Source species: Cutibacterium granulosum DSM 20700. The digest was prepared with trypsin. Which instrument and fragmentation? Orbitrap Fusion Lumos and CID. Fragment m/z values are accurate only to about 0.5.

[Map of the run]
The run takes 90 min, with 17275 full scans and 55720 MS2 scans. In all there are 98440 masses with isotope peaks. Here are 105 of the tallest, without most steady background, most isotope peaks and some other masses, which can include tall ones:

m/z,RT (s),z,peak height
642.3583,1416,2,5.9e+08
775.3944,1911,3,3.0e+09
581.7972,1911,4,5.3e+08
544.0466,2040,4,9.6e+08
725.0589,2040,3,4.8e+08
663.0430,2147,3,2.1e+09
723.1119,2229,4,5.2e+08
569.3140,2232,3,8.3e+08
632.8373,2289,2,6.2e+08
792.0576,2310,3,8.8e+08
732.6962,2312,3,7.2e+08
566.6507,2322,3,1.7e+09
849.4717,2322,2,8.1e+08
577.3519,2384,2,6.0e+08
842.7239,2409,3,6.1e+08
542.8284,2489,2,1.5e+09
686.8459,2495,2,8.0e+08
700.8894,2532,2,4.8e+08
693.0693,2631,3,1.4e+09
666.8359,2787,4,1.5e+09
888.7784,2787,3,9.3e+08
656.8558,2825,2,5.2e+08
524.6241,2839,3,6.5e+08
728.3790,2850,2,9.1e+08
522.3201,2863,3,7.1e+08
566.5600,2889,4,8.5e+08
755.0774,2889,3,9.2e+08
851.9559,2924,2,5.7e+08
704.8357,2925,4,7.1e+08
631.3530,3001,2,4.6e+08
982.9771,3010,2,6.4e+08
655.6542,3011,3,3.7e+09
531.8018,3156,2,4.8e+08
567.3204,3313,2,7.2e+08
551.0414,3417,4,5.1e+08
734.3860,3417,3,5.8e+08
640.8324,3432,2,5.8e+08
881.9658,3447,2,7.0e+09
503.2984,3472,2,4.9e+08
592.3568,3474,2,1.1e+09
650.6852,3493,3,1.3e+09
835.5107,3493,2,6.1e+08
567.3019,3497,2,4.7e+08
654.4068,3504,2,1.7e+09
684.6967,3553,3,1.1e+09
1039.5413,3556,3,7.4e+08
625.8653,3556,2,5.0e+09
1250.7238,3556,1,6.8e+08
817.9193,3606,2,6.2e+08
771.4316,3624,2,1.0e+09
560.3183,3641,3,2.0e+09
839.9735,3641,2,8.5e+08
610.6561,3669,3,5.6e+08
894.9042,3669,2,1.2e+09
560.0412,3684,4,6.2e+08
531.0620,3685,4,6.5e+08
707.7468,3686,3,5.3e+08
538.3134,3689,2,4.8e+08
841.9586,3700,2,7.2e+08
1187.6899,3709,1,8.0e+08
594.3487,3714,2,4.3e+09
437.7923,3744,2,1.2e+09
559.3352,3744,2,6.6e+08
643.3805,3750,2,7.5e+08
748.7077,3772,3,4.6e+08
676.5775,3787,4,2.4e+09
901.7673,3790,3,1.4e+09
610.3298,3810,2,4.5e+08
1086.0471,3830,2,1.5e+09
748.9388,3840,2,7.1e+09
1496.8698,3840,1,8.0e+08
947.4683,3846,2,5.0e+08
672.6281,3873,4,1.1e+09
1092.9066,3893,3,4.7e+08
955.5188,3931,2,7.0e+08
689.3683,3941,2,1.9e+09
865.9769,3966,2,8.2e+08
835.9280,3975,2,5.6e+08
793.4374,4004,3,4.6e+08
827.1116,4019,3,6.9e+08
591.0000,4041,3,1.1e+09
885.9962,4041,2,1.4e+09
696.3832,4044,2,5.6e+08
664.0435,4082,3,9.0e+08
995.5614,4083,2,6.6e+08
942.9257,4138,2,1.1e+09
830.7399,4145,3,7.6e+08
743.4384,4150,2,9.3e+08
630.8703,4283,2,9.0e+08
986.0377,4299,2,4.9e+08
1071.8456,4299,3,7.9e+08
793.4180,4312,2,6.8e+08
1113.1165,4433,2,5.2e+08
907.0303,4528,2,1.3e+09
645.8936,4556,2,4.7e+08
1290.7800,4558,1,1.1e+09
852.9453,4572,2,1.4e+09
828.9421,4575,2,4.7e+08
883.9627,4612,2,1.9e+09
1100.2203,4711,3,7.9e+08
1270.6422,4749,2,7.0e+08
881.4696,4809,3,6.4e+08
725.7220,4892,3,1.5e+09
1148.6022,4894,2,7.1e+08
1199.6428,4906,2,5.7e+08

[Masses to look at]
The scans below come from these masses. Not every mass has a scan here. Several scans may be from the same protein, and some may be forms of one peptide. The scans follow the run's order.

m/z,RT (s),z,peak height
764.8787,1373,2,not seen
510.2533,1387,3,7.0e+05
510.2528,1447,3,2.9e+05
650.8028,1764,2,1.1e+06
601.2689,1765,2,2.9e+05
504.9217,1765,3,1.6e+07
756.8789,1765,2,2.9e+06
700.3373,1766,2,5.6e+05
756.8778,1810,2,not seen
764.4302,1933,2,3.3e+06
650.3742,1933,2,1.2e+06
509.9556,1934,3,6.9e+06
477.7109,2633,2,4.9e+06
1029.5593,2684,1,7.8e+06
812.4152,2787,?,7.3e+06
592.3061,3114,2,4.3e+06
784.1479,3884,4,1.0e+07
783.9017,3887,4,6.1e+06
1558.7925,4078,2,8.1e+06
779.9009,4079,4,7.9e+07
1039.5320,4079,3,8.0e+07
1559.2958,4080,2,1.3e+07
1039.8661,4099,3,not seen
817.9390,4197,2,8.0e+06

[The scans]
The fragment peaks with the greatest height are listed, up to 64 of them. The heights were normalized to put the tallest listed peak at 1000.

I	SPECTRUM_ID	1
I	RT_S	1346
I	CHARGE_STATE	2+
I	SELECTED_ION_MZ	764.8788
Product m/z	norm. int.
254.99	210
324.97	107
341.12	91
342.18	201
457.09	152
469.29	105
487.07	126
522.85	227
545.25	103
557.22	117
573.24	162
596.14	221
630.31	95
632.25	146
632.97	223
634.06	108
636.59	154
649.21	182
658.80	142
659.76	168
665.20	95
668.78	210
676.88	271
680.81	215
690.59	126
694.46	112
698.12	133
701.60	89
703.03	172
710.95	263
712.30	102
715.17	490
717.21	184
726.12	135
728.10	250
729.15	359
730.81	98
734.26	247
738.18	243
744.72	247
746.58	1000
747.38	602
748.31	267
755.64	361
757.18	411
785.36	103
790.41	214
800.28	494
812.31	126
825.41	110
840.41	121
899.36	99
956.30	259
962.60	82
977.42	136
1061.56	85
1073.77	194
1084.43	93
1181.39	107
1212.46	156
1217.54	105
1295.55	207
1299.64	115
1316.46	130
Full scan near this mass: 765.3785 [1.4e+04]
Putative peptide: IVVNM[Oxidation]GVGDAAHDSK
Certainty: confident, 99%
Source protein: Large ribosomal subunit protein uL5 (rplE, U1ETN9)
Fragment assignments: 545.25 a(5), 557.22 y(5), 573.24 b(5), 630.31 b(6), 658.80 y(13)++, 712.30 b(7)-NH3, 729.15 b(7), 755.64 precursor-H2O++, 800.28 y(8), 899.36 y(9), 956.30 y(10), 1217.54 y(12), 1295.55 b(13), 1316.46 y(13)

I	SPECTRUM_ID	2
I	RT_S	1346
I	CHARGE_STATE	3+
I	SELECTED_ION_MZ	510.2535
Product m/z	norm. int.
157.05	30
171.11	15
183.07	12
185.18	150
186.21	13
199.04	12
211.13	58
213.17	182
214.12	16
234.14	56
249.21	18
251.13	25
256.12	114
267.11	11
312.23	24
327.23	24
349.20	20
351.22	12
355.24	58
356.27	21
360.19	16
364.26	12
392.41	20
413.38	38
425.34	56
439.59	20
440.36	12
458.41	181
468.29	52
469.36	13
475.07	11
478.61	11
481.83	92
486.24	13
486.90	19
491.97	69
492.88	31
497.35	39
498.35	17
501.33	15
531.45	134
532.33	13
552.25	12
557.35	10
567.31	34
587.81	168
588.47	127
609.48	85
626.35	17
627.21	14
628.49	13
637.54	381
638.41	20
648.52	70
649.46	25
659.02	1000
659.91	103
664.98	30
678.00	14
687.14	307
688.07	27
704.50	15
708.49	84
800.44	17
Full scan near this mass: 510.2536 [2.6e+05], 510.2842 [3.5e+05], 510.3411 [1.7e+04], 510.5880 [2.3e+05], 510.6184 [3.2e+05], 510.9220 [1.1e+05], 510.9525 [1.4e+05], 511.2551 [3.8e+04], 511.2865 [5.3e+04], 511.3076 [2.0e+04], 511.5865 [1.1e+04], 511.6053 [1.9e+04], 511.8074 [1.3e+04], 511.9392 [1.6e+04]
Putative peptide: IVVNM[Oxidation]GVGDAAHDSK
Certainty: confident, 99%
Source protein: Large ribosomal subunit protein uL5 (rplE, U1ETN9)
Fragment assignments: 185.18 a(2), 213.17 b(2), 234.14 y(2), 312.23 b(3), 349.20 y(3), 468.29 y(4)-H2O, 469.36 y(4)-H2O iso1, 609.48 y(12)++, 648.52 b(13)++, 659.02 y(13)++, 708.49 y(14)++

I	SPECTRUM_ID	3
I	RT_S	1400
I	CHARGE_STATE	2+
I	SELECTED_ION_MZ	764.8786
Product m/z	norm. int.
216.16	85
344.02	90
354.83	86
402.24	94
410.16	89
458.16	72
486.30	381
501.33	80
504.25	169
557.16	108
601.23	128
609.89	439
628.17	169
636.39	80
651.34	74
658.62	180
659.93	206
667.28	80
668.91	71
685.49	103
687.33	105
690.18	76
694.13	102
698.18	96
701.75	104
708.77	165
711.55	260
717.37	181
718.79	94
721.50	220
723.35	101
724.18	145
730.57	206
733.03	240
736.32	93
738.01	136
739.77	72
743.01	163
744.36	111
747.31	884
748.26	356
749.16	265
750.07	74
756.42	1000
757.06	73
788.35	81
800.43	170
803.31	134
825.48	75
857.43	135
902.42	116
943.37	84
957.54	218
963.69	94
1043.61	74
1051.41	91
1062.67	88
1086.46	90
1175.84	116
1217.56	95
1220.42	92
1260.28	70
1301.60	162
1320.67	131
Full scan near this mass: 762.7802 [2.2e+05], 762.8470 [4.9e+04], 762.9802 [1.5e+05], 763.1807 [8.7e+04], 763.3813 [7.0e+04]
The same precursor as scan 1. Recurring here: scan 1's y(5), y(8) and y(12).
Putative peptide: IVVNM[Oxidation]GVGDAAHDSK
Certainty: confident, 99%
Source protein: Large ribosomal subunit protein uL5 (rplE, U1ETN9)
Fragment assignments: 216.16 y(2)-H2O, 486.30 y(4), 557.16 y(5), 628.17 y(6), 800.43 y(8), 1043.61 b(11), 1086.46 y(11)-NH3, 1217.56 y(12)

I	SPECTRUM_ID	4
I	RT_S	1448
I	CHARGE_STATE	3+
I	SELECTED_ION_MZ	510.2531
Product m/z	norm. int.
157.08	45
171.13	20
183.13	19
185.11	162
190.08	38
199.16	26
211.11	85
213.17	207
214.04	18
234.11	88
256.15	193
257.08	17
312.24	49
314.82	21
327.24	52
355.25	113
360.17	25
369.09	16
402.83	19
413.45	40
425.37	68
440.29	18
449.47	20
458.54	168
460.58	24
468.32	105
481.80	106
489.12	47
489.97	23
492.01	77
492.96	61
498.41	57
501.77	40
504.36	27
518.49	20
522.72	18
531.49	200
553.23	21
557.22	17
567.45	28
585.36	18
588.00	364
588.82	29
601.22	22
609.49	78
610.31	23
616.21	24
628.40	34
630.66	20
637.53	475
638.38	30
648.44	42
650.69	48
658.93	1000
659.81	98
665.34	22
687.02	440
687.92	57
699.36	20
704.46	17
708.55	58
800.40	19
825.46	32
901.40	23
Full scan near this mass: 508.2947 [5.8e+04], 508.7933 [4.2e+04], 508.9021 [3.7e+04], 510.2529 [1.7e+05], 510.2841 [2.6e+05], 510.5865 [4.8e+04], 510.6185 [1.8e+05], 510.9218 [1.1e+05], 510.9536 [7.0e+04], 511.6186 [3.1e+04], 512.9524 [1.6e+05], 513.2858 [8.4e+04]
Same precursor as scan 2, but 2 min later. The peaks in common include that scan's b(2), b(3), b(13)++, y(2), y(12)++, y(13)++ and y(14)++.
Putative peptide: IVVNM[Oxidation]GVGDAAHDSK
Certainty: confident, 99%
Source protein: Large ribosomal subunit protein uL5 (rplE, U1ETN9)
Fragment assignments: 185.11 a(2), 213.17 b(2), 234.11 y(2), 312.24 b(3), 468.32 y(4)-H2O, 609.49 y(12)++, 628.40 y(6), 648.44 b(13)++, 658.93 y(13)++, 708.55 y(14)++, 800.40 y(8), 901.40 b(9)

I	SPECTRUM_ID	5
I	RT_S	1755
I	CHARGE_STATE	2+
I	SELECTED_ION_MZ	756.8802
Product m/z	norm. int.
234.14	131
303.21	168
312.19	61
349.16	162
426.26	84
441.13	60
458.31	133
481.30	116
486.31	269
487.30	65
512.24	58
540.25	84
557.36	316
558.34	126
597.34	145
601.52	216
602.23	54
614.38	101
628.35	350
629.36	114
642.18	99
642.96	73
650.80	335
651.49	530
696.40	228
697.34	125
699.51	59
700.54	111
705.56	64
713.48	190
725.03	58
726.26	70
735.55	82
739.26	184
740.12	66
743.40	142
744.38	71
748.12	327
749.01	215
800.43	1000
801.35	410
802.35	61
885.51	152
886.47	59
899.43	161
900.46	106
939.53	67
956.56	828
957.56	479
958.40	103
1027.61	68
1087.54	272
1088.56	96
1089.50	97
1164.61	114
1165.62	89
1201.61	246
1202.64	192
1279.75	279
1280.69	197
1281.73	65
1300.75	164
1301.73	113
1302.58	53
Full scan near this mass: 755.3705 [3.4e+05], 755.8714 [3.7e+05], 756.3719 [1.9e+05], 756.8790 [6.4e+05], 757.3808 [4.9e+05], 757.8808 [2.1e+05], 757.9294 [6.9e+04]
Against scan 4, this peptide measures about 15.99 Da lighter. Recurring here: scan 4's b(3), y(2), y(6) and y(8). Moved by the same mass, divided by the ion's charge: scan 4's b(9) to 885.51, y(12)++ to 601.52, y(13)++ to 650.80, y(14)++ to 700.54.
Putative peptide: IVVNMGVGDAAHDSK
Certainty: confident, 99%
Source protein: Large ribosomal subunit protein uL5 (rplE, U1ETN9)
Fragment assignments: 234.14 y(2), 312.19 b(3), 349.16 y(3), 426.26 b(4), 486.31 y(4), 487.30 y(4) iso1, 540.25 y(5)-NH3 or b(5)-NH3, 557.36 y(5) or b(5), 597.34 b(6)-NH3, 601.52 y(12)++, 614.38 b(6), 628.35 y(6), 629.36 y(6) iso1, 650.80 y(13)++, 696.40 b(7)-NH3, 697.34 b(7)-NH3 iso1, 700.54 y(14)++, 713.48 b(7), 743.40 y(7), 744.38 y(7) iso1, 748.12 precursor-H2O++, 800.43 y(8), 801.35 y(8) iso1, 885.51 b(9), 886.47 b(9) iso1, 899.43 y(9), 900.46 y(9) iso1, 956.56 y(10), 957.56 y(10) iso1, 1027.61 b(11), 1087.54 y(11), 1088.56 y(11) iso1, 1164.61 b(12), 1165.62 b(12) iso1, 1201.61 y(12), 1202.64 y(12) iso1, 1279.75 b(13), 1280.69 b(13) iso1, 1300.75 y(13), 1301.73 y(13) iso1

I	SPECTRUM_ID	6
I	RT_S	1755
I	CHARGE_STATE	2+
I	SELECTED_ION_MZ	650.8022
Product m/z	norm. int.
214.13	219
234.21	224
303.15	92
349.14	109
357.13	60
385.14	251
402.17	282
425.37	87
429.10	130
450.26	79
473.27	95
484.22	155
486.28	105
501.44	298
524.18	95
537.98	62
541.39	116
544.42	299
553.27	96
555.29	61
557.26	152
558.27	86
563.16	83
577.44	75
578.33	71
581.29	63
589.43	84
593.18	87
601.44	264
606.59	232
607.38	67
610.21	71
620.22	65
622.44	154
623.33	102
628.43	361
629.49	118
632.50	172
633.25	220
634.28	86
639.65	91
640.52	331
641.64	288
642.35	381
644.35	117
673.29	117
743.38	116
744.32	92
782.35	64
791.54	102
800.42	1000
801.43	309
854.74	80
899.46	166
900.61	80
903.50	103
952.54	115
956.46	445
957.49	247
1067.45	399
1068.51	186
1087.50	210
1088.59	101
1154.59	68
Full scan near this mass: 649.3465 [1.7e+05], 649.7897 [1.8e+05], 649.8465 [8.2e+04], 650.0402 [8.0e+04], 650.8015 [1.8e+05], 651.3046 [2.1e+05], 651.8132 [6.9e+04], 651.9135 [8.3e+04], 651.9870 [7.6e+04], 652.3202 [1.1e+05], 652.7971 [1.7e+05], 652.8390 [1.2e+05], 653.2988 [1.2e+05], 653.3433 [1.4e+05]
Compared with scan 5, this peptide measures about 212.16 Da lighter. The two peak together, so the shorter may have broken off the longer in the ion source. Recurring here: that scan's y(4), y(6), y(7), y(8), y(9), y(10), y(11) and y(12)++. Shifted by that mass: scan 5's b(4) to 214.13 (b(2) here), b(6) to 402.17 (b(4) here), b(9) to 673.29 (b(7) here), b(12) to 952.54 (b(10) here), b(13) to 1067.45 (b(11) here).
Putative peptide: VNMGVGDAAHDSK
Certainty: confident, 99%
Source protein: Large ribosomal subunit protein uL5 (rplE, U1ETN9)
Fragment assignments: 214.13 b(2), 234.21 y(2), 349.14 y(3), 385.14 b(4)-NH3, 402.17 b(4), 450.26 y(9)++, 473.27 a(5), 484.22 b(5)-NH3, 486.28 y(4), 544.42 y(11)++, 557.26 y(5), 601.44 y(12)++, 610.21 y(6)-H2O, 628.43 y(6), 629.49 y(6) iso1, 673.29 b(7), 743.38 y(7), 782.35 y(8)-H2O, 800.42 y(8), 801.43 y(8) iso1, 899.46 y(9), 900.61 y(9) iso1, 952.54 b(10), 956.46 y(10), 957.49 y(10) iso1, 1067.45 b(11), 1068.51 b(11) iso1, 1087.50 y(11), 1088.59 y(11) iso1, 1154.59 b(12)

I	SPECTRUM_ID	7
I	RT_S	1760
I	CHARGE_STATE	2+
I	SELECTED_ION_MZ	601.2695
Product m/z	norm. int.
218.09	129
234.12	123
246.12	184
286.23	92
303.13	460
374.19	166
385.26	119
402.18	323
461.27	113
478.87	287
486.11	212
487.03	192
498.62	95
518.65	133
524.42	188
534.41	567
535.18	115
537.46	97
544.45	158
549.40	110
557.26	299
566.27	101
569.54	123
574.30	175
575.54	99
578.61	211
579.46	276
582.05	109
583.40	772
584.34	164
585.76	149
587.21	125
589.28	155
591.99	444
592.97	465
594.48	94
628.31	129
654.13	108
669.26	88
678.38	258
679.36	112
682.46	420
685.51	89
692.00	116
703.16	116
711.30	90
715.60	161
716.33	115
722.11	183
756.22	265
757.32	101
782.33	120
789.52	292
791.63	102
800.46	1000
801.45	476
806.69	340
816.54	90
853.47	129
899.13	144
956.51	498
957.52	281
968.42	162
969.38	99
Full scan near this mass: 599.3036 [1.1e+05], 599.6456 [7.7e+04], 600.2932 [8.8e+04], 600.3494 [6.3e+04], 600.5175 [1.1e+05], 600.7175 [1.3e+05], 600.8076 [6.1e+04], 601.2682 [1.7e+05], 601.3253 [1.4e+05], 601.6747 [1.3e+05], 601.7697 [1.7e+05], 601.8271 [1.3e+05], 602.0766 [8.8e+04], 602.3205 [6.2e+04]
Against scan 6, this peptide measures about 99.07 Da lighter. The two peak together, so the shorter may have broken off the longer in the ion source. Recurring here: that scan's y(2), y(4), y(5), y(6), y(8), y(10) and y(11)++. Shifted by that mass: scan 6's b(4) to 303.13 (b(3) here), b(7) to 574.30 (b(6) here), b(10) to 853.47 (b(9) here), b(11) to 968.42 (b(10) here).
Putative peptide: NMGVGDAAHDSK
Certainty: confident, 99%
Source protein: Large ribosomal subunit protein uL5 (rplE, U1ETN9)
Fragment assignments: 218.09 a(2), 234.12 y(2), 246.12 b(2), 303.13 b(3), 374.19 a(4), 385.26 b(4)-NH3, 402.18 b(4), 478.87 y(10)++, 486.11 y(4), 544.45 y(11)++, 557.26 y(5), 574.30 b(6), 591.99 precursor-H2O++, 628.31 y(6), 716.33 b(8), 782.33 y(8)-H2O, 800.46 y(8), 801.45 y(8) iso1, 853.47 b(9), 956.51 y(10), 957.52 y(10) iso1, 968.42 b(10), 969.38 b(10) iso1

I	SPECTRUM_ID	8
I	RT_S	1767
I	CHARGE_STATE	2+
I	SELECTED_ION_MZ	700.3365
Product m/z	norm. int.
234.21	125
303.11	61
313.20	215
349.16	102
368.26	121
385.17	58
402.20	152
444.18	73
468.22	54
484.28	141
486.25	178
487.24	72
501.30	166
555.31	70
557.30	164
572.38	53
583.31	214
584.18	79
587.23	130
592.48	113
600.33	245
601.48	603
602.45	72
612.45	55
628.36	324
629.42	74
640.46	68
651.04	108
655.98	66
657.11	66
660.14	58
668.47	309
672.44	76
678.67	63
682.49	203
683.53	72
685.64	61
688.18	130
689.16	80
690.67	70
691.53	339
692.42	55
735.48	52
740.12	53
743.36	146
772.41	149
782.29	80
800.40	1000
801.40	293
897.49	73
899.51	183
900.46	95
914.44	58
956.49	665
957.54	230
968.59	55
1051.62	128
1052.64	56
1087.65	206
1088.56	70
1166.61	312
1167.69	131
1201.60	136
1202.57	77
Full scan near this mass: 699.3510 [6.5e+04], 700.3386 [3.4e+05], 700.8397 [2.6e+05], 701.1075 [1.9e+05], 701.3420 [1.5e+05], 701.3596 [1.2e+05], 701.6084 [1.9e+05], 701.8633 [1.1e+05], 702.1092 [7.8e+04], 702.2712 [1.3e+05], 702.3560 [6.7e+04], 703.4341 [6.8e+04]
Relative to scan 6, the neutral mass is about 99.07 Da heavier. The two peak together, so the shorter may have broken off the longer in the ion source. Recurring here: scan 6's y(5), y(6), y(7), y(8), y(9), y(10), y(11) and y(12)++. Shifted by that mass: scan 6's b(2) to 313.20 (b(3) here), b(4) to 501.30 (b(5) here), b(7) to 772.41 (b(8) here), b(10) to 1051.62 (b(11) here), b(11) to 1166.61 (b(12) here).
Putative peptide: VVNMGVGDAAHDSK
Certainty: confident, 99%
Source protein: Large ribosomal subunit protein uL5 (rplE, U1ETN9)
Fragment assignments: 234.21 y(2), 313.20 b(3), 349.16 y(3), 444.18 b(4), 468.22 y(4)-H2O, 484.28 b(5)-NH3, 486.25 y(4), 487.24 y(4) iso1, 501.30 b(5), 557.30 y(5), 572.38 a(6), 583.31 b(6)-NH3, 584.18 b(6)-NH3 iso1, 592.48 y(12)-H2O++, 600.33 b(6), 601.48 y(12)++, 628.36 y(6), 640.46 b(7)-NH3, 651.04 y(13)++, 691.53 precursor-H2O++, 743.36 y(7), 772.41 b(8), 782.29 y(8)-H2O, 800.40 y(8), 801.40 y(8) iso1, 897.49 b(10)-NH3, 899.51 y(9), 900.46 y(9) iso1, 914.44 b(10), 956.49 y(10), 957.54 y(10) iso1, 1051.62 b(11), 1052.64 b(11) iso1, 1087.65 y(11), 1088.56 y(11) iso1, 1166.61 b(12), 1167.69 b(12) iso1, 1201.60 y(12), 1202.57 y(12) iso1

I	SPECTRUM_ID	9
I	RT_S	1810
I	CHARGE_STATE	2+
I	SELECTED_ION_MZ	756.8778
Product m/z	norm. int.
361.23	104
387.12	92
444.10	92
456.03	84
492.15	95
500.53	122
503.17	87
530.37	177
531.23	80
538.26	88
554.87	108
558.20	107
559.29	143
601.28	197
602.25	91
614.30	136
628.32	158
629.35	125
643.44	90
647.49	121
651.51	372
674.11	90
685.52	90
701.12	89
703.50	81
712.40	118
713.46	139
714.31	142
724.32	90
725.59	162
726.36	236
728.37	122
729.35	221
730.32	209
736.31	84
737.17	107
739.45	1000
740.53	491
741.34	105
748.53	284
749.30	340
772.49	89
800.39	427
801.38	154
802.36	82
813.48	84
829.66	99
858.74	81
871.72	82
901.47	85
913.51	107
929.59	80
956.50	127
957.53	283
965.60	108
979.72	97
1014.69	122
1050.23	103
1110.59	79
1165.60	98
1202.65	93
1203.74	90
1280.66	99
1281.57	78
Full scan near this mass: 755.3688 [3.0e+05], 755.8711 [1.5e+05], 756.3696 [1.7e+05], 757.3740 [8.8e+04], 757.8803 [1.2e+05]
The same precursor as scan 5. Shared peaks include scan 5's b(6), b(7), y(6), y(8) and y(12)++.
Putative peptide: IVVNMGVGDAAHDSK
Certainty: fairly confident, 90%
Source protein: Large ribosomal subunit protein uL5 (rplE, U1ETN9)
Fragment assignments: 601.28 y(12)++, 614.30 b(6), 628.32 y(6), 713.46 b(7), 726.36 y(7)-NH3, 800.39 y(8), 801.38 y(8) iso1, 956.50 y(10) or b(10)

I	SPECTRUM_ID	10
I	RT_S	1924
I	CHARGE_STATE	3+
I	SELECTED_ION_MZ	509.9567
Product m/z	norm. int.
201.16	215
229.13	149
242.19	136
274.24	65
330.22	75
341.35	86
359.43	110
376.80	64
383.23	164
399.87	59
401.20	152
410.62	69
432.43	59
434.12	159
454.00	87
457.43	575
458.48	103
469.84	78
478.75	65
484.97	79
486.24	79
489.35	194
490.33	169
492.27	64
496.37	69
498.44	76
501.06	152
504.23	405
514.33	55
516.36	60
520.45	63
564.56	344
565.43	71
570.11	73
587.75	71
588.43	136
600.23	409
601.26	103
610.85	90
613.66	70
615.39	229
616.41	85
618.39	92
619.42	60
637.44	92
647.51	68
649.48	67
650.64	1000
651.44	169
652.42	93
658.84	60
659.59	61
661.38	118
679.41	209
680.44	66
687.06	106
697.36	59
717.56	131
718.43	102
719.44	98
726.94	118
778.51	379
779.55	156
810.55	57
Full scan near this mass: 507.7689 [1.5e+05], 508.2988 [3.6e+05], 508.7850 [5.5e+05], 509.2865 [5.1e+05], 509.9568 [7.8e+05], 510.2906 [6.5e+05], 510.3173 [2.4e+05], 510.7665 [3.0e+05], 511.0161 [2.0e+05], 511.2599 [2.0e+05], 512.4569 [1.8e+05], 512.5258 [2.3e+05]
Putative peptide: DITAITGQKPQVTR
Certainty: fairly confident, 90%
Source protein: Large ribosomal subunit protein uL5 (rplE, U1ETN9)
Fragment assignments: 201.16 a(2) or b(4)++, 229.13 b(2), 330.22 b(3), 383.23 b(4)-H2O, 401.20 b(4), 434.12 y(12)+++, 457.43 y(8)++, 496.37 b(5)-H2O, 504.23 precursor-H2O+++, 514.33 b(5), 564.56 y(10)++, 600.23 y(5) or y(11)++, 615.39 b(6), 616.41 b(6) iso1, 650.64 y(12)++

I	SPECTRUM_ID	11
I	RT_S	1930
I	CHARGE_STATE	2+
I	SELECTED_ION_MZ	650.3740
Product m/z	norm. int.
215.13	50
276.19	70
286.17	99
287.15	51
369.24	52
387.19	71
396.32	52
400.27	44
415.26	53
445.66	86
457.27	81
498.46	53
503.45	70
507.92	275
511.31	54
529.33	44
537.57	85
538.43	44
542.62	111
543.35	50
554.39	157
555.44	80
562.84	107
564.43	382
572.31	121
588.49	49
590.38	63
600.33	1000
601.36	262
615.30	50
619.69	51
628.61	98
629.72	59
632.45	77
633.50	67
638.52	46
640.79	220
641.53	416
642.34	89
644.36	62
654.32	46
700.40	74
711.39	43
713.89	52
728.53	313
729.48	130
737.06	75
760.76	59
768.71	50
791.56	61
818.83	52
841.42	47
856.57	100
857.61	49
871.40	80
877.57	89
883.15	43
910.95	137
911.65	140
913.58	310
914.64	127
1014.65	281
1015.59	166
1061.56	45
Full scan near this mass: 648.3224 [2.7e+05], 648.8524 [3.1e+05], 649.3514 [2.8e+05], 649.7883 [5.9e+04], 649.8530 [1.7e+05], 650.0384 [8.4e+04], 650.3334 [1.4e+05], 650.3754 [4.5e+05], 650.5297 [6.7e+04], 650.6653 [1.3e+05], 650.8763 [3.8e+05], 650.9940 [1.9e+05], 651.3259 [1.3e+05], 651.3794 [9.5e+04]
Relative to scan 10, the neutral mass is about 228.11 Da lighter. The two peak together, so the shorter may have broken off the longer in the ion source. Recurring here: scan 10's y(8)++ and y(10)++. Shifted by that mass: scan 10's b(5) to 286.17 (b(3) here), b(6) to 387.19 (b(4) here).
Putative peptide: TAITGQKPQVTR
Certainty: confident, 99%
Source protein: Large ribosomal subunit protein uL5 (rplE, U1ETN9)
Fragment assignments: 276.19 y(2), 286.17 b(3), 369.24 b(4)-H2O, 387.19 b(4), 457.27 y(8)++, 503.45 y(4), 507.92 y(9)++, 554.39 b(6)-H2O, 564.43 y(10)++, 572.31 b(6), 600.33 y(5), 601.36 y(5) iso1, 641.53 precursor-H2O++, 700.40 b(7), 711.39 y(6)-NH3, 728.53 y(6), 729.48 y(6) iso1, 856.57 y(7), 857.61 y(7) iso1, 913.58 y(8), 914.64 y(8) iso1, 1014.65 y(9), 1015.59 y(9) iso1

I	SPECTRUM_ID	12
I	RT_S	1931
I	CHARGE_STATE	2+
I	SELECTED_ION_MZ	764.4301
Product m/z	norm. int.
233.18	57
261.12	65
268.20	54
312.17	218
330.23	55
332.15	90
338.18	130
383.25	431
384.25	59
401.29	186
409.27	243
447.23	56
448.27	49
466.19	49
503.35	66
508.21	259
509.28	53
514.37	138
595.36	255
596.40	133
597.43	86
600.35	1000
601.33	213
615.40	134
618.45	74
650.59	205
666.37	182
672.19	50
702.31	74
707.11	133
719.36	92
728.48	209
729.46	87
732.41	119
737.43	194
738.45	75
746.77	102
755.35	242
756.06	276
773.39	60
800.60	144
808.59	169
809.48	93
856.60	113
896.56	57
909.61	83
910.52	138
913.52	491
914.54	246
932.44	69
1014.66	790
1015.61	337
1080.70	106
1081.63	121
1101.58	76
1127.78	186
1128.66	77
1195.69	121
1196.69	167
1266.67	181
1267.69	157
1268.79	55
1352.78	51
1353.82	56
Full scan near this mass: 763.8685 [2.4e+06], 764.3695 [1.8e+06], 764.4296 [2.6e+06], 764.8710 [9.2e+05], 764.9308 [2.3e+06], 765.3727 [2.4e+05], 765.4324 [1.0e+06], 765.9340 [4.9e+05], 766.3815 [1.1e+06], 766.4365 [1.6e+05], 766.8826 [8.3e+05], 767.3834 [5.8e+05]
Same neutral mass as scan 10, in a different charge state and at about the same time. Shared peaks include that scan's b(3), b(4), b(5), b(6) and y(12)++.
Putative peptide: DITAITGQKPQVTR
Certainty: confident, 99%
Source protein: Large ribosomal subunit protein uL5 (rplE, U1ETN9)
Fragment assignments: 312.17 b(3)-H2O, 330.23 b(3), 383.25 b(4)-H2O, 401.29 b(4), 503.35 y(4), 514.37 b(5), 600.35 y(5), 601.33 y(5) iso1, 615.40 b(6), 650.59 y(12)++, 707.11 y(13)++, 728.48 y(6), 729.46 y(6) iso1, 755.35 precursor-H2O++, 800.60 b(8), 856.60 y(7), 896.56 y(8)-NH3, 910.52 b(9)-H2O, 913.52 y(8), 914.54 y(8) iso1, 1014.66 y(9), 1015.61 y(9) iso1, 1127.78 y(10), 1128.66 y(10) iso1, 1353.82 b(13)

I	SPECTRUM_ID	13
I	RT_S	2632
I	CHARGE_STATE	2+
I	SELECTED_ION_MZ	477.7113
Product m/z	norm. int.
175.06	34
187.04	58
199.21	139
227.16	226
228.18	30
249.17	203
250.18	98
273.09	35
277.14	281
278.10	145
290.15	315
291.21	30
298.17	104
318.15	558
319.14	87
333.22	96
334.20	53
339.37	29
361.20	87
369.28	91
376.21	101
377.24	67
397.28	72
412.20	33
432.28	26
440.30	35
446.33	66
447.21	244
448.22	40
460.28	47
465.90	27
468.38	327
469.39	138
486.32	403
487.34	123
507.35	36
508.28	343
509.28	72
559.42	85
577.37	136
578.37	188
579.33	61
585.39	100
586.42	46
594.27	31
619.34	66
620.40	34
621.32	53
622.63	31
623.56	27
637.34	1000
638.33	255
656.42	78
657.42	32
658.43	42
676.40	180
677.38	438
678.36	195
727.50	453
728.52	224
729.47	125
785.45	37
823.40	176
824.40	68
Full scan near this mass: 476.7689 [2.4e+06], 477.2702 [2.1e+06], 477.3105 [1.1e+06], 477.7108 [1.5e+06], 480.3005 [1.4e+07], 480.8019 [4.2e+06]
Putative peptide: MWEFADR
Certainty: confident, 99%
Source protein: Large ribosomal subunit protein uL5 (rplE, U1ETN9)
Fragment assignments: 175.06 y(1), 273.09 y(2)-NH3, 290.15 y(2) or a(2), 318.15 b(2), 361.20 y(3), 412.20 y(6)++, 447.21 b(3), 448.22 b(3) iso1, 468.38 precursor-H2O++, 508.28 y(4), 509.28 y(4) iso1, 594.27 b(4), 619.34 y(5)-H2O, 620.40 y(5)-H2O iso1, 637.34 y(5), 638.33 y(5) iso1, 823.40 y(6), 824.40 y(6) iso1

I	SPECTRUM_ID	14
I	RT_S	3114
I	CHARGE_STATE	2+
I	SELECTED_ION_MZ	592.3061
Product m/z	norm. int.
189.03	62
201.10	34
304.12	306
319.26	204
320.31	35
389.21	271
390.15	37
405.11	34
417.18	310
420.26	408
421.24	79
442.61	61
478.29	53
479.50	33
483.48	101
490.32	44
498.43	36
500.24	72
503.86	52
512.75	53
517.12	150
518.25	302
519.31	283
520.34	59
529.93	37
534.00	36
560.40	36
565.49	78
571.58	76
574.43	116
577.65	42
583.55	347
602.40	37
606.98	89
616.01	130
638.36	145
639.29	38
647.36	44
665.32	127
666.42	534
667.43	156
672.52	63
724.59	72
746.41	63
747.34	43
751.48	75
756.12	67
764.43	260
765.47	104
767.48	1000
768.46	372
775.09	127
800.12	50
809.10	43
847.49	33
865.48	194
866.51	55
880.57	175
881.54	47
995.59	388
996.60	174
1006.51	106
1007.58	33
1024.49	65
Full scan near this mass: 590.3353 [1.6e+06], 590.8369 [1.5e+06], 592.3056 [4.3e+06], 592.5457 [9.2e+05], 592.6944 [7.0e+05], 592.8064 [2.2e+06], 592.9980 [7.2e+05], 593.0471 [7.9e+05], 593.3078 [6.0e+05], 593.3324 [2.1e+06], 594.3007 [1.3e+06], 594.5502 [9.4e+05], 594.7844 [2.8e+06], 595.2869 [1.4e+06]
Putative peptide: GMDITFVTTAK
Certainty: confident, 99%
Source protein: Large ribosomal subunit protein uL5 (rplE, U1ETN9)
Fragment assignments: 189.03 b(2), 201.10 y(2)-NH3, 304.12 b(3), 319.26 y(3), 389.21 a(4), 417.18 b(4), 420.26 y(4), 421.24 y(4) iso1, 490.32 a(5), 498.43 y(9)++, 500.24 b(5)-H2O, 518.25 b(5), 519.31 y(5), 520.34 y(5) iso1, 583.55 precursor-H2O++, 647.36 b(6)-H2O, 665.32 b(6), 666.42 y(6), 667.43 y(6) iso1, 746.41 b(7)-H2O, 764.43 b(7), 765.47 b(7) iso1, 767.48 y(7), 768.46 y(7) iso1, 847.49 b(8)-H2O, 865.48 b(8), 866.51 b(8) iso1, 880.57 y(8), 881.54 y(8) iso1, 995.59 y(9), 996.60 y(9) iso1

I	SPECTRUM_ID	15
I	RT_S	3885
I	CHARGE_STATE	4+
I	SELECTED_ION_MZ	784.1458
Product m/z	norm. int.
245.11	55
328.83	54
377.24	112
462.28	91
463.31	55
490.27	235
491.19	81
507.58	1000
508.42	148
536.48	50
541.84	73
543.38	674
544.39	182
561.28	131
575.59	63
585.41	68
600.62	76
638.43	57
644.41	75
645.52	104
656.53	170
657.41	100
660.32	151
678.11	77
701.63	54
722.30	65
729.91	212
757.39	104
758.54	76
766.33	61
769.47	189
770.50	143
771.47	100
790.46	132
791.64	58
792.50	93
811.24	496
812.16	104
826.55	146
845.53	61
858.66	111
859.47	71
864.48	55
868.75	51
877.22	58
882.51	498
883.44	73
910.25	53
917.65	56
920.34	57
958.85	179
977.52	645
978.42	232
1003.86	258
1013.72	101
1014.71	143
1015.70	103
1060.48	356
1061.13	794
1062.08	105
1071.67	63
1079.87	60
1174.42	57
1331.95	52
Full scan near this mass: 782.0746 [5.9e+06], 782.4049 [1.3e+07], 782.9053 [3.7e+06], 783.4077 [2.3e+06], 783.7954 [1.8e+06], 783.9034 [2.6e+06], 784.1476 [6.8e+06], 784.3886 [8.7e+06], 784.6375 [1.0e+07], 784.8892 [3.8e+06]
Putative peptide: YREEIVPALQ[Deamidated]EEFHYTNPM[Oxidation]LIPGLEK
Certainty: leaning, 75%
Lower-ranked matches: YREEIVPALQEEFHYTN[Deamidated]PM[Oxidation]LIPGLEK, doubtful, 5%
Localization is not certain.
Source protein: Large ribosomal subunit protein uL5 (rplE, U1ETN9), if the peptide is right
Fragment assignments, taking the likeliest candidate: 328.83 y(6)++, 507.58 y(9)++, 536.48 b(9)++, 543.38 y(5), 544.39 y(5) iso1, 561.28 b(4)-NH3, 638.43 y(6)-H2O, 645.52 y(16)+++, 656.53 y(6), 729.91 b(12)++, 769.47 y(7), 790.46 b(6), 791.64 b(6) iso1, 1003.86 b(16)++, 1013.72 y(9), 1061.13 b(17)++, 1071.67 b(9)

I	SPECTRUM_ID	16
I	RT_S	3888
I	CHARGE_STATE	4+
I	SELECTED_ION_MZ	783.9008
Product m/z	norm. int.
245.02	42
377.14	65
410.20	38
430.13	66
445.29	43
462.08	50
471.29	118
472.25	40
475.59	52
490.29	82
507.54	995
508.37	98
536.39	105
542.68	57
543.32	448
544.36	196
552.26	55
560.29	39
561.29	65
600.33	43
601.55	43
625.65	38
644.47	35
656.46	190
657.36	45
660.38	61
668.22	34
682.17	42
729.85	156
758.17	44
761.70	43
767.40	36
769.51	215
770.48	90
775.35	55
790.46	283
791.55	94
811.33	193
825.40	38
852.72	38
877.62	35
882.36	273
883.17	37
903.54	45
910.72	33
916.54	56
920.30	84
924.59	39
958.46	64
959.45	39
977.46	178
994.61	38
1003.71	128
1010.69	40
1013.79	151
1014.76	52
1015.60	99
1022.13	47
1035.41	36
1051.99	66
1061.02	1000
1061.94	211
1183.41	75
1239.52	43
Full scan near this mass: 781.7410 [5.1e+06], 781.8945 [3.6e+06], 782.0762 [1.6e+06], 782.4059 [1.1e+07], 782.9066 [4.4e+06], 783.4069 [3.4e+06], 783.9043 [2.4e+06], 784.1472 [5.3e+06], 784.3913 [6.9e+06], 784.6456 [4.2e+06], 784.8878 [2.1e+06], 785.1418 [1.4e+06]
Putative peptide: YREEIVPALQEEFHYTNPM[Oxidation]LIPGLEK
Certainty: fairly confident, 90%
Source protein: Large ribosomal subunit protein uL5 (rplE, U1ETN9)
Fragment assignments: 507.54 y(9)++, 536.39 b(9)++, 543.32 y(5), 544.36 y(5) iso1, 560.29 b(4)-H2O, 561.29 b(4)-NH3, 600.33 b(10)++, 656.46 y(6), 657.36 y(6) iso1, 729.85 b(12)++, 769.51 y(7), 770.48 y(7) iso1, 790.46 b(6), 791.55 b(6) iso1, 916.54 y(8), 1003.71 b(16)++, 1013.79 y(9), 1014.76 y(9) iso1

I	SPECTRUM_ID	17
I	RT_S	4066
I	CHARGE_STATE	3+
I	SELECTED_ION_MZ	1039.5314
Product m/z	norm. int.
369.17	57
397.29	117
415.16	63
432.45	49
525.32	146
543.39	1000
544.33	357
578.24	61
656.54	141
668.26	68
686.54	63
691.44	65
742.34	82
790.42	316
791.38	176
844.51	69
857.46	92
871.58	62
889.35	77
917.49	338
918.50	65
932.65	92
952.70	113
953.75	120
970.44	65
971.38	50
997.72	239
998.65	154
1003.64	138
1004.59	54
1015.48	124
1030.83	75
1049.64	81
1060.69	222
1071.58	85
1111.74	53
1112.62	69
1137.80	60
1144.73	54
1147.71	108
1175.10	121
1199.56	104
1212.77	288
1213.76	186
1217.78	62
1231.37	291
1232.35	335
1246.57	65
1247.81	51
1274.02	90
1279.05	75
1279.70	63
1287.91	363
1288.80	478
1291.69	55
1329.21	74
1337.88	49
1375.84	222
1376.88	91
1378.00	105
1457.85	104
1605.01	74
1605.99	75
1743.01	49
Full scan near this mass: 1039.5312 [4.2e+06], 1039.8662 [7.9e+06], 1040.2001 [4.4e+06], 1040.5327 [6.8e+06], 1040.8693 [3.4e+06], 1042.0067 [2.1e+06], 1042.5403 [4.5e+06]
Compared with scan 16, the neutral mass is about 16.00 Da lighter. Recurring here: scan 16's b(6), b(16)++, y(5) and y(6). Shifted by that mass: that scan's y(9) to 997.72.
Putative peptide: YREEIVPALQEEFHYTNPMLIPGLEK
Certainty: confident, 99%
Source protein: Large ribosomal subunit protein uL5 (rplE, U1ETN9)
Fragment assignments: 525.32 y(5)-H2O, 543.39 y(5), 544.33 y(5) iso1, 578.24 b(4), 656.54 y(6), 691.44 b(5), 790.42 b(6), 791.38 b(6) iso1, 871.58 b(14)++, 997.72 y(9), 998.65 y(9) iso1, 1003.64 b(16)++, 1060.69 b(17)++, 1071.58 b(9), 1111.74 y(10), 1212.77 y(11), 1231.37 b(20)++, 1287.91 b(21)++, 1375.84 y(12), 1376.88 y(12) iso1, 1457.85 b(12), 1605.01 b(13), 1605.99 b(13) iso1

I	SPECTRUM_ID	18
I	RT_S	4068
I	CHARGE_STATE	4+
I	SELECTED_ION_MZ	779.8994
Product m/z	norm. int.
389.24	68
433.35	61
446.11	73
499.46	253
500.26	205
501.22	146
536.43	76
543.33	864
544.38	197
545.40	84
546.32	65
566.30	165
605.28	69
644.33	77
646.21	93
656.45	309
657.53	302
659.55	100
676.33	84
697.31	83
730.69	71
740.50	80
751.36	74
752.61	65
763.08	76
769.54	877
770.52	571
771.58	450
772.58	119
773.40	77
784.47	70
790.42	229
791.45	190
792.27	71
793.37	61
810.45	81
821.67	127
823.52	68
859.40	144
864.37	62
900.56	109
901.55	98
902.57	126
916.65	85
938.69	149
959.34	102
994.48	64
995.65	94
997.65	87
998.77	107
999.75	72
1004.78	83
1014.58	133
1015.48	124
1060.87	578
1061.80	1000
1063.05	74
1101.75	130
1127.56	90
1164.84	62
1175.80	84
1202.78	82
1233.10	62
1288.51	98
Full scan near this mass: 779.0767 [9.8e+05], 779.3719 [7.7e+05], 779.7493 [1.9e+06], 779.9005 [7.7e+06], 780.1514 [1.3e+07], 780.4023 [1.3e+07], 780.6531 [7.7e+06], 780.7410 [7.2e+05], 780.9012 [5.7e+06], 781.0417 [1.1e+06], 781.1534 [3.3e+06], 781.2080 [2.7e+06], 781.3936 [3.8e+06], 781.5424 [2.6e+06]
Same neutral mass as scan 17, at another charge and at about the same time. Recurring here: scan 17's b(6), b(17)++, y(5), y(6) and y(9).
Putative peptide: YREEIVPALQEEFHYTNPMLIPGLEK
Certainty: fairly confident, 90%
Source protein: Large ribosomal subunit protein uL5 (rplE, U1ETN9)
Fragment assignments: 389.24 y(3), 536.43 b(9)++, 543.33 y(5), 544.38 y(5) iso1, 656.45 y(6), 769.54 y(7), 790.42 b(6), 900.56 y(8), 994.48 b(16)-H2O++, 997.65 y(9), 1014.58 y(17)-H2O++, 1060.87 b(17)++

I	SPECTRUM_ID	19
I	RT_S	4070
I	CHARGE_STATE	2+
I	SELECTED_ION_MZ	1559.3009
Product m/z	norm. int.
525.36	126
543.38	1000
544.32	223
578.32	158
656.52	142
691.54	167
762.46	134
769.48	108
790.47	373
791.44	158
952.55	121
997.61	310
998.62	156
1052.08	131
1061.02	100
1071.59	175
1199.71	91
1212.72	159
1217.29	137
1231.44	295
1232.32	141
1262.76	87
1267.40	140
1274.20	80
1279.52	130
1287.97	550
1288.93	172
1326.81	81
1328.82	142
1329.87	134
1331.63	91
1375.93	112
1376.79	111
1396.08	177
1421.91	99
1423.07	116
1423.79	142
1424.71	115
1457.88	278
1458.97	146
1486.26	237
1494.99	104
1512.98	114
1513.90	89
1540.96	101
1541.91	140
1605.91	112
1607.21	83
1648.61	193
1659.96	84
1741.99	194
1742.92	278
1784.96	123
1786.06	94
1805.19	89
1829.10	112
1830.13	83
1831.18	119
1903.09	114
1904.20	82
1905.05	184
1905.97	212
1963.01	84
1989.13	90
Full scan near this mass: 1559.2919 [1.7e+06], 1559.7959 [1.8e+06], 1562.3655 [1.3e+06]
Relative to scan 17, this peptide measures about 1.01 Da heavier. Recurring here: that scan's b(9), b(17)++, b(21)++, y(5), y(6), y(9), y(11) and y(12).
Putative peptide: YREEIVPALQ[Deamidated]EEFHYTNPMLIPGLEK
Certainty: tentative, 50%
Lower-ranked matches: YREEIVPALQEEFHYTNPMLIPGLEK at M+1, tentative, 40%
A deamidated peptide is hard to tell from a heavier isotope of the unmodified one.
Source protein: Large ribosomal subunit protein uL5 (rplE, U1ETN9)
Fragment assignments, taking the likeliest candidate: 525.36 y(5)-H2O, 543.38 y(5), 544.32 y(5) iso1, 578.32 b(4), 656.52 y(6), 691.54 b(5), 762.46 a(6), 769.48 y(7), 790.47 b(6), 791.44 b(6) iso1, 997.61 y(9), 998.62 y(9) iso1, 1061.02 b(17)++, 1071.59 b(9), 1212.72 y(11), 1287.97 b(21)++, 1375.93 y(12), 1376.79 y(12) iso1, 1421.91 b(24)++, 1486.26 b(25)++, 1512.98 y(13), 1513.90 y(13) iso1, 1605.91 b(13), 1659.96 y(14), 1742.92 b(14)

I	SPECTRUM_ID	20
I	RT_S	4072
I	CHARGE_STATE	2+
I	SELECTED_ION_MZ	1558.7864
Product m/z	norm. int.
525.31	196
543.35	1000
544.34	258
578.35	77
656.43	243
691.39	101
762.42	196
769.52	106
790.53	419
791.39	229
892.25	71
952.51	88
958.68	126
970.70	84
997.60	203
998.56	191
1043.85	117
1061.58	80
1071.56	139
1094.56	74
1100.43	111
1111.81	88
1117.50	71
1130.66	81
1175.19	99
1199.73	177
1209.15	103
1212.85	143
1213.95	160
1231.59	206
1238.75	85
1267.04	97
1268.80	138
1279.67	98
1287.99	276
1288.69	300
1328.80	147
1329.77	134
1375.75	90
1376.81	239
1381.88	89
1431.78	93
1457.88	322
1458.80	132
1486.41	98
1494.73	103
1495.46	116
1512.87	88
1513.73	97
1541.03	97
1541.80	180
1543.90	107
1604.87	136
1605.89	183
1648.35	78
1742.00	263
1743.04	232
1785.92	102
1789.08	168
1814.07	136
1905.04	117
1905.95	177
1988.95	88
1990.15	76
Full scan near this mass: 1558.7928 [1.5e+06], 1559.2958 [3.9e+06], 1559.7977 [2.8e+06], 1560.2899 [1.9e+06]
Same neutral mass as scan 18, at another charge and at about the same time. Recurring here: scan 18's b(6), y(5), y(6), y(7) and y(9).
Putative peptide: YREEIVPALQEEFHYTNPMLIPGLEK
Certainty: fairly confident, 90%
Source protein: Large ribosomal subunit protein uL5 (rplE, U1ETN9)
Fragment assignments: 543.35 y(5), 544.34 y(5) iso1, 578.35 b(4), 656.43 y(6), 691.39 b(5), 762.42 a(6), 769.52 y(7), 790.53 b(6), 791.39 b(6) iso1, 958.68 b(8), 997.60 y(9), 1071.56 b(9), 1094.56 y(10)-NH3, 1111.81 y(10), 1199.73 b(10), 1212.85 y(11), 1213.95 y(21)++, 1328.80 b(11), 1329.77 b(11) iso1, 1375.75 y(12), 1457.88 b(12), 1458.80 b(12) iso1, 1512.87 y(13), 1513.73 y(13) iso1, 1604.87 b(13), 1742.00 b(14), 1743.04 b(14) iso1, 1789.08 y(15), 1905.04 b(15), 1988.95 b(16)-NH3, 1990.15 b(16)-NH3 iso1

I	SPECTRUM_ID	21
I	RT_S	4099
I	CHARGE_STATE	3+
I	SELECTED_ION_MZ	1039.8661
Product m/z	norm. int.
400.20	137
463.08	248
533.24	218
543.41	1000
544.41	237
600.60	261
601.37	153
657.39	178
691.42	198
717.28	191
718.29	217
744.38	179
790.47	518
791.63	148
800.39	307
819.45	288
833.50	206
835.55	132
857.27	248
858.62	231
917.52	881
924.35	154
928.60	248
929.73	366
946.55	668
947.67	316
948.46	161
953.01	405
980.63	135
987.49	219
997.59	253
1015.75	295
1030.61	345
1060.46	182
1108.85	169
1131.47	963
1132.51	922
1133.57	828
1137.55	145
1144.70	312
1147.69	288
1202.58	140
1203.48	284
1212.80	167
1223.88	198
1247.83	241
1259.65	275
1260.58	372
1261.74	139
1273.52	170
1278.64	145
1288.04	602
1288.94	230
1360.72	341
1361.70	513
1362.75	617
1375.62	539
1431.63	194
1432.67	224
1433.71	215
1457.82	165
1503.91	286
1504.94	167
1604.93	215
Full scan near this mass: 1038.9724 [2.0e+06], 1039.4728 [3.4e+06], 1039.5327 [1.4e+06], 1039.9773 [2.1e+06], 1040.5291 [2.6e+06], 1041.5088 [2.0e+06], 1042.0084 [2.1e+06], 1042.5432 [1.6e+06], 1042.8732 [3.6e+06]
Putative peptide: YREEIVPALQEEFHYTNPMLIPGLEK at M+1
Certainty: fairly confident, 90%
Source protein: Large ribosomal subunit protein uL5 (rplE, U1ETN9)
Fragment assignments: 543.41 y(5), 544.41 y(5) iso1, 600.60 b(10)++, 691.42 b(5), 744.38 y(19)+++, 790.47 b(6), 791.63 b(6) iso1, 953.01 b(15)++, 980.63 y(9)-NH3, 997.59 y(9), 1060.46 b(17)++, 1212.80 y(11), 1278.64 b(21)-H2O++, 1288.04 b(21)++, 1375.62 y(12), 1457.82 b(12), 1604.93 b(13)

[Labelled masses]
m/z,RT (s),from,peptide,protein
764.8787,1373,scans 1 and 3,IVVNM[Oxidation]GVGDAAHDSK,rplE
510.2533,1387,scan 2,IVVNM[Oxidation]GVGDAAHDSK,rplE
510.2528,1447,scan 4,IVVNM[Oxidation]GVGDAAHDSK,rplE
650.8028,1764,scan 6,VNMGVGDAAHDSK,rplE
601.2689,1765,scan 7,NMGVGDAAHDSK,rplE
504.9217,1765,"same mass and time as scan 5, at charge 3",IVVNMGVGDAAHDSK,rplE
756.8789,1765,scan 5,IVVNMGVGDAAHDSK,rplE
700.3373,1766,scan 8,VVNMGVGDAAHDSK,rplE
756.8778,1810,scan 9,IVVNMGVGDAAHDSK,rplE
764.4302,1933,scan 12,DITAITGQKPQVTR,rplE
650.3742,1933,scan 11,TAITGQKPQVTR,rplE
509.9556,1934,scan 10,DITAITGQKPQVTR,rplE
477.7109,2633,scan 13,MWEFADR,rplE
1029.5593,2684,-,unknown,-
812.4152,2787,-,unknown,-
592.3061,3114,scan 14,GMDITFVTTAK,rplE
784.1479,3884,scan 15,YREEIVPALQ[Deamidated]EEFHYTNPM[Oxidation]LIPGLEK (uncertain),"rplE, if the peptide is right"
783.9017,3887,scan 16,YREEIVPALQEEFHYTNPM[Oxidation]LIPGLEK,rplE
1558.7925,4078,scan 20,YREEIVPALQEEFHYTNPMLIPGLEK,rplE
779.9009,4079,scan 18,YREEIVPALQEEFHYTNPMLIPGLEK,rplE
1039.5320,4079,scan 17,YREEIVPALQEEFHYTNPMLIPGLEK,rplE
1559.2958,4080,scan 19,YREEIVPALQ[Deamidated]EEFHYTNPMLIPGLEK (uncertain),rplE
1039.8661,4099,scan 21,YREEIVPALQEEFHYTNPMLIPGLEK at M+1,rplE
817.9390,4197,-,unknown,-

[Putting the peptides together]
- Scans 1, 2, 3, 4, 5, 6, 7, 8, 9, 10, 11, 12, 13, 14, 16, 17, 18, 19, 20 and 21: 9 peptides of Large ribosomal subunit protein uL5 (rplE, U1ETN9). These scans cover residues 20-60, 68-81, 108-114 and 163-173 of its 214 residues. Scan 15 may belong here too.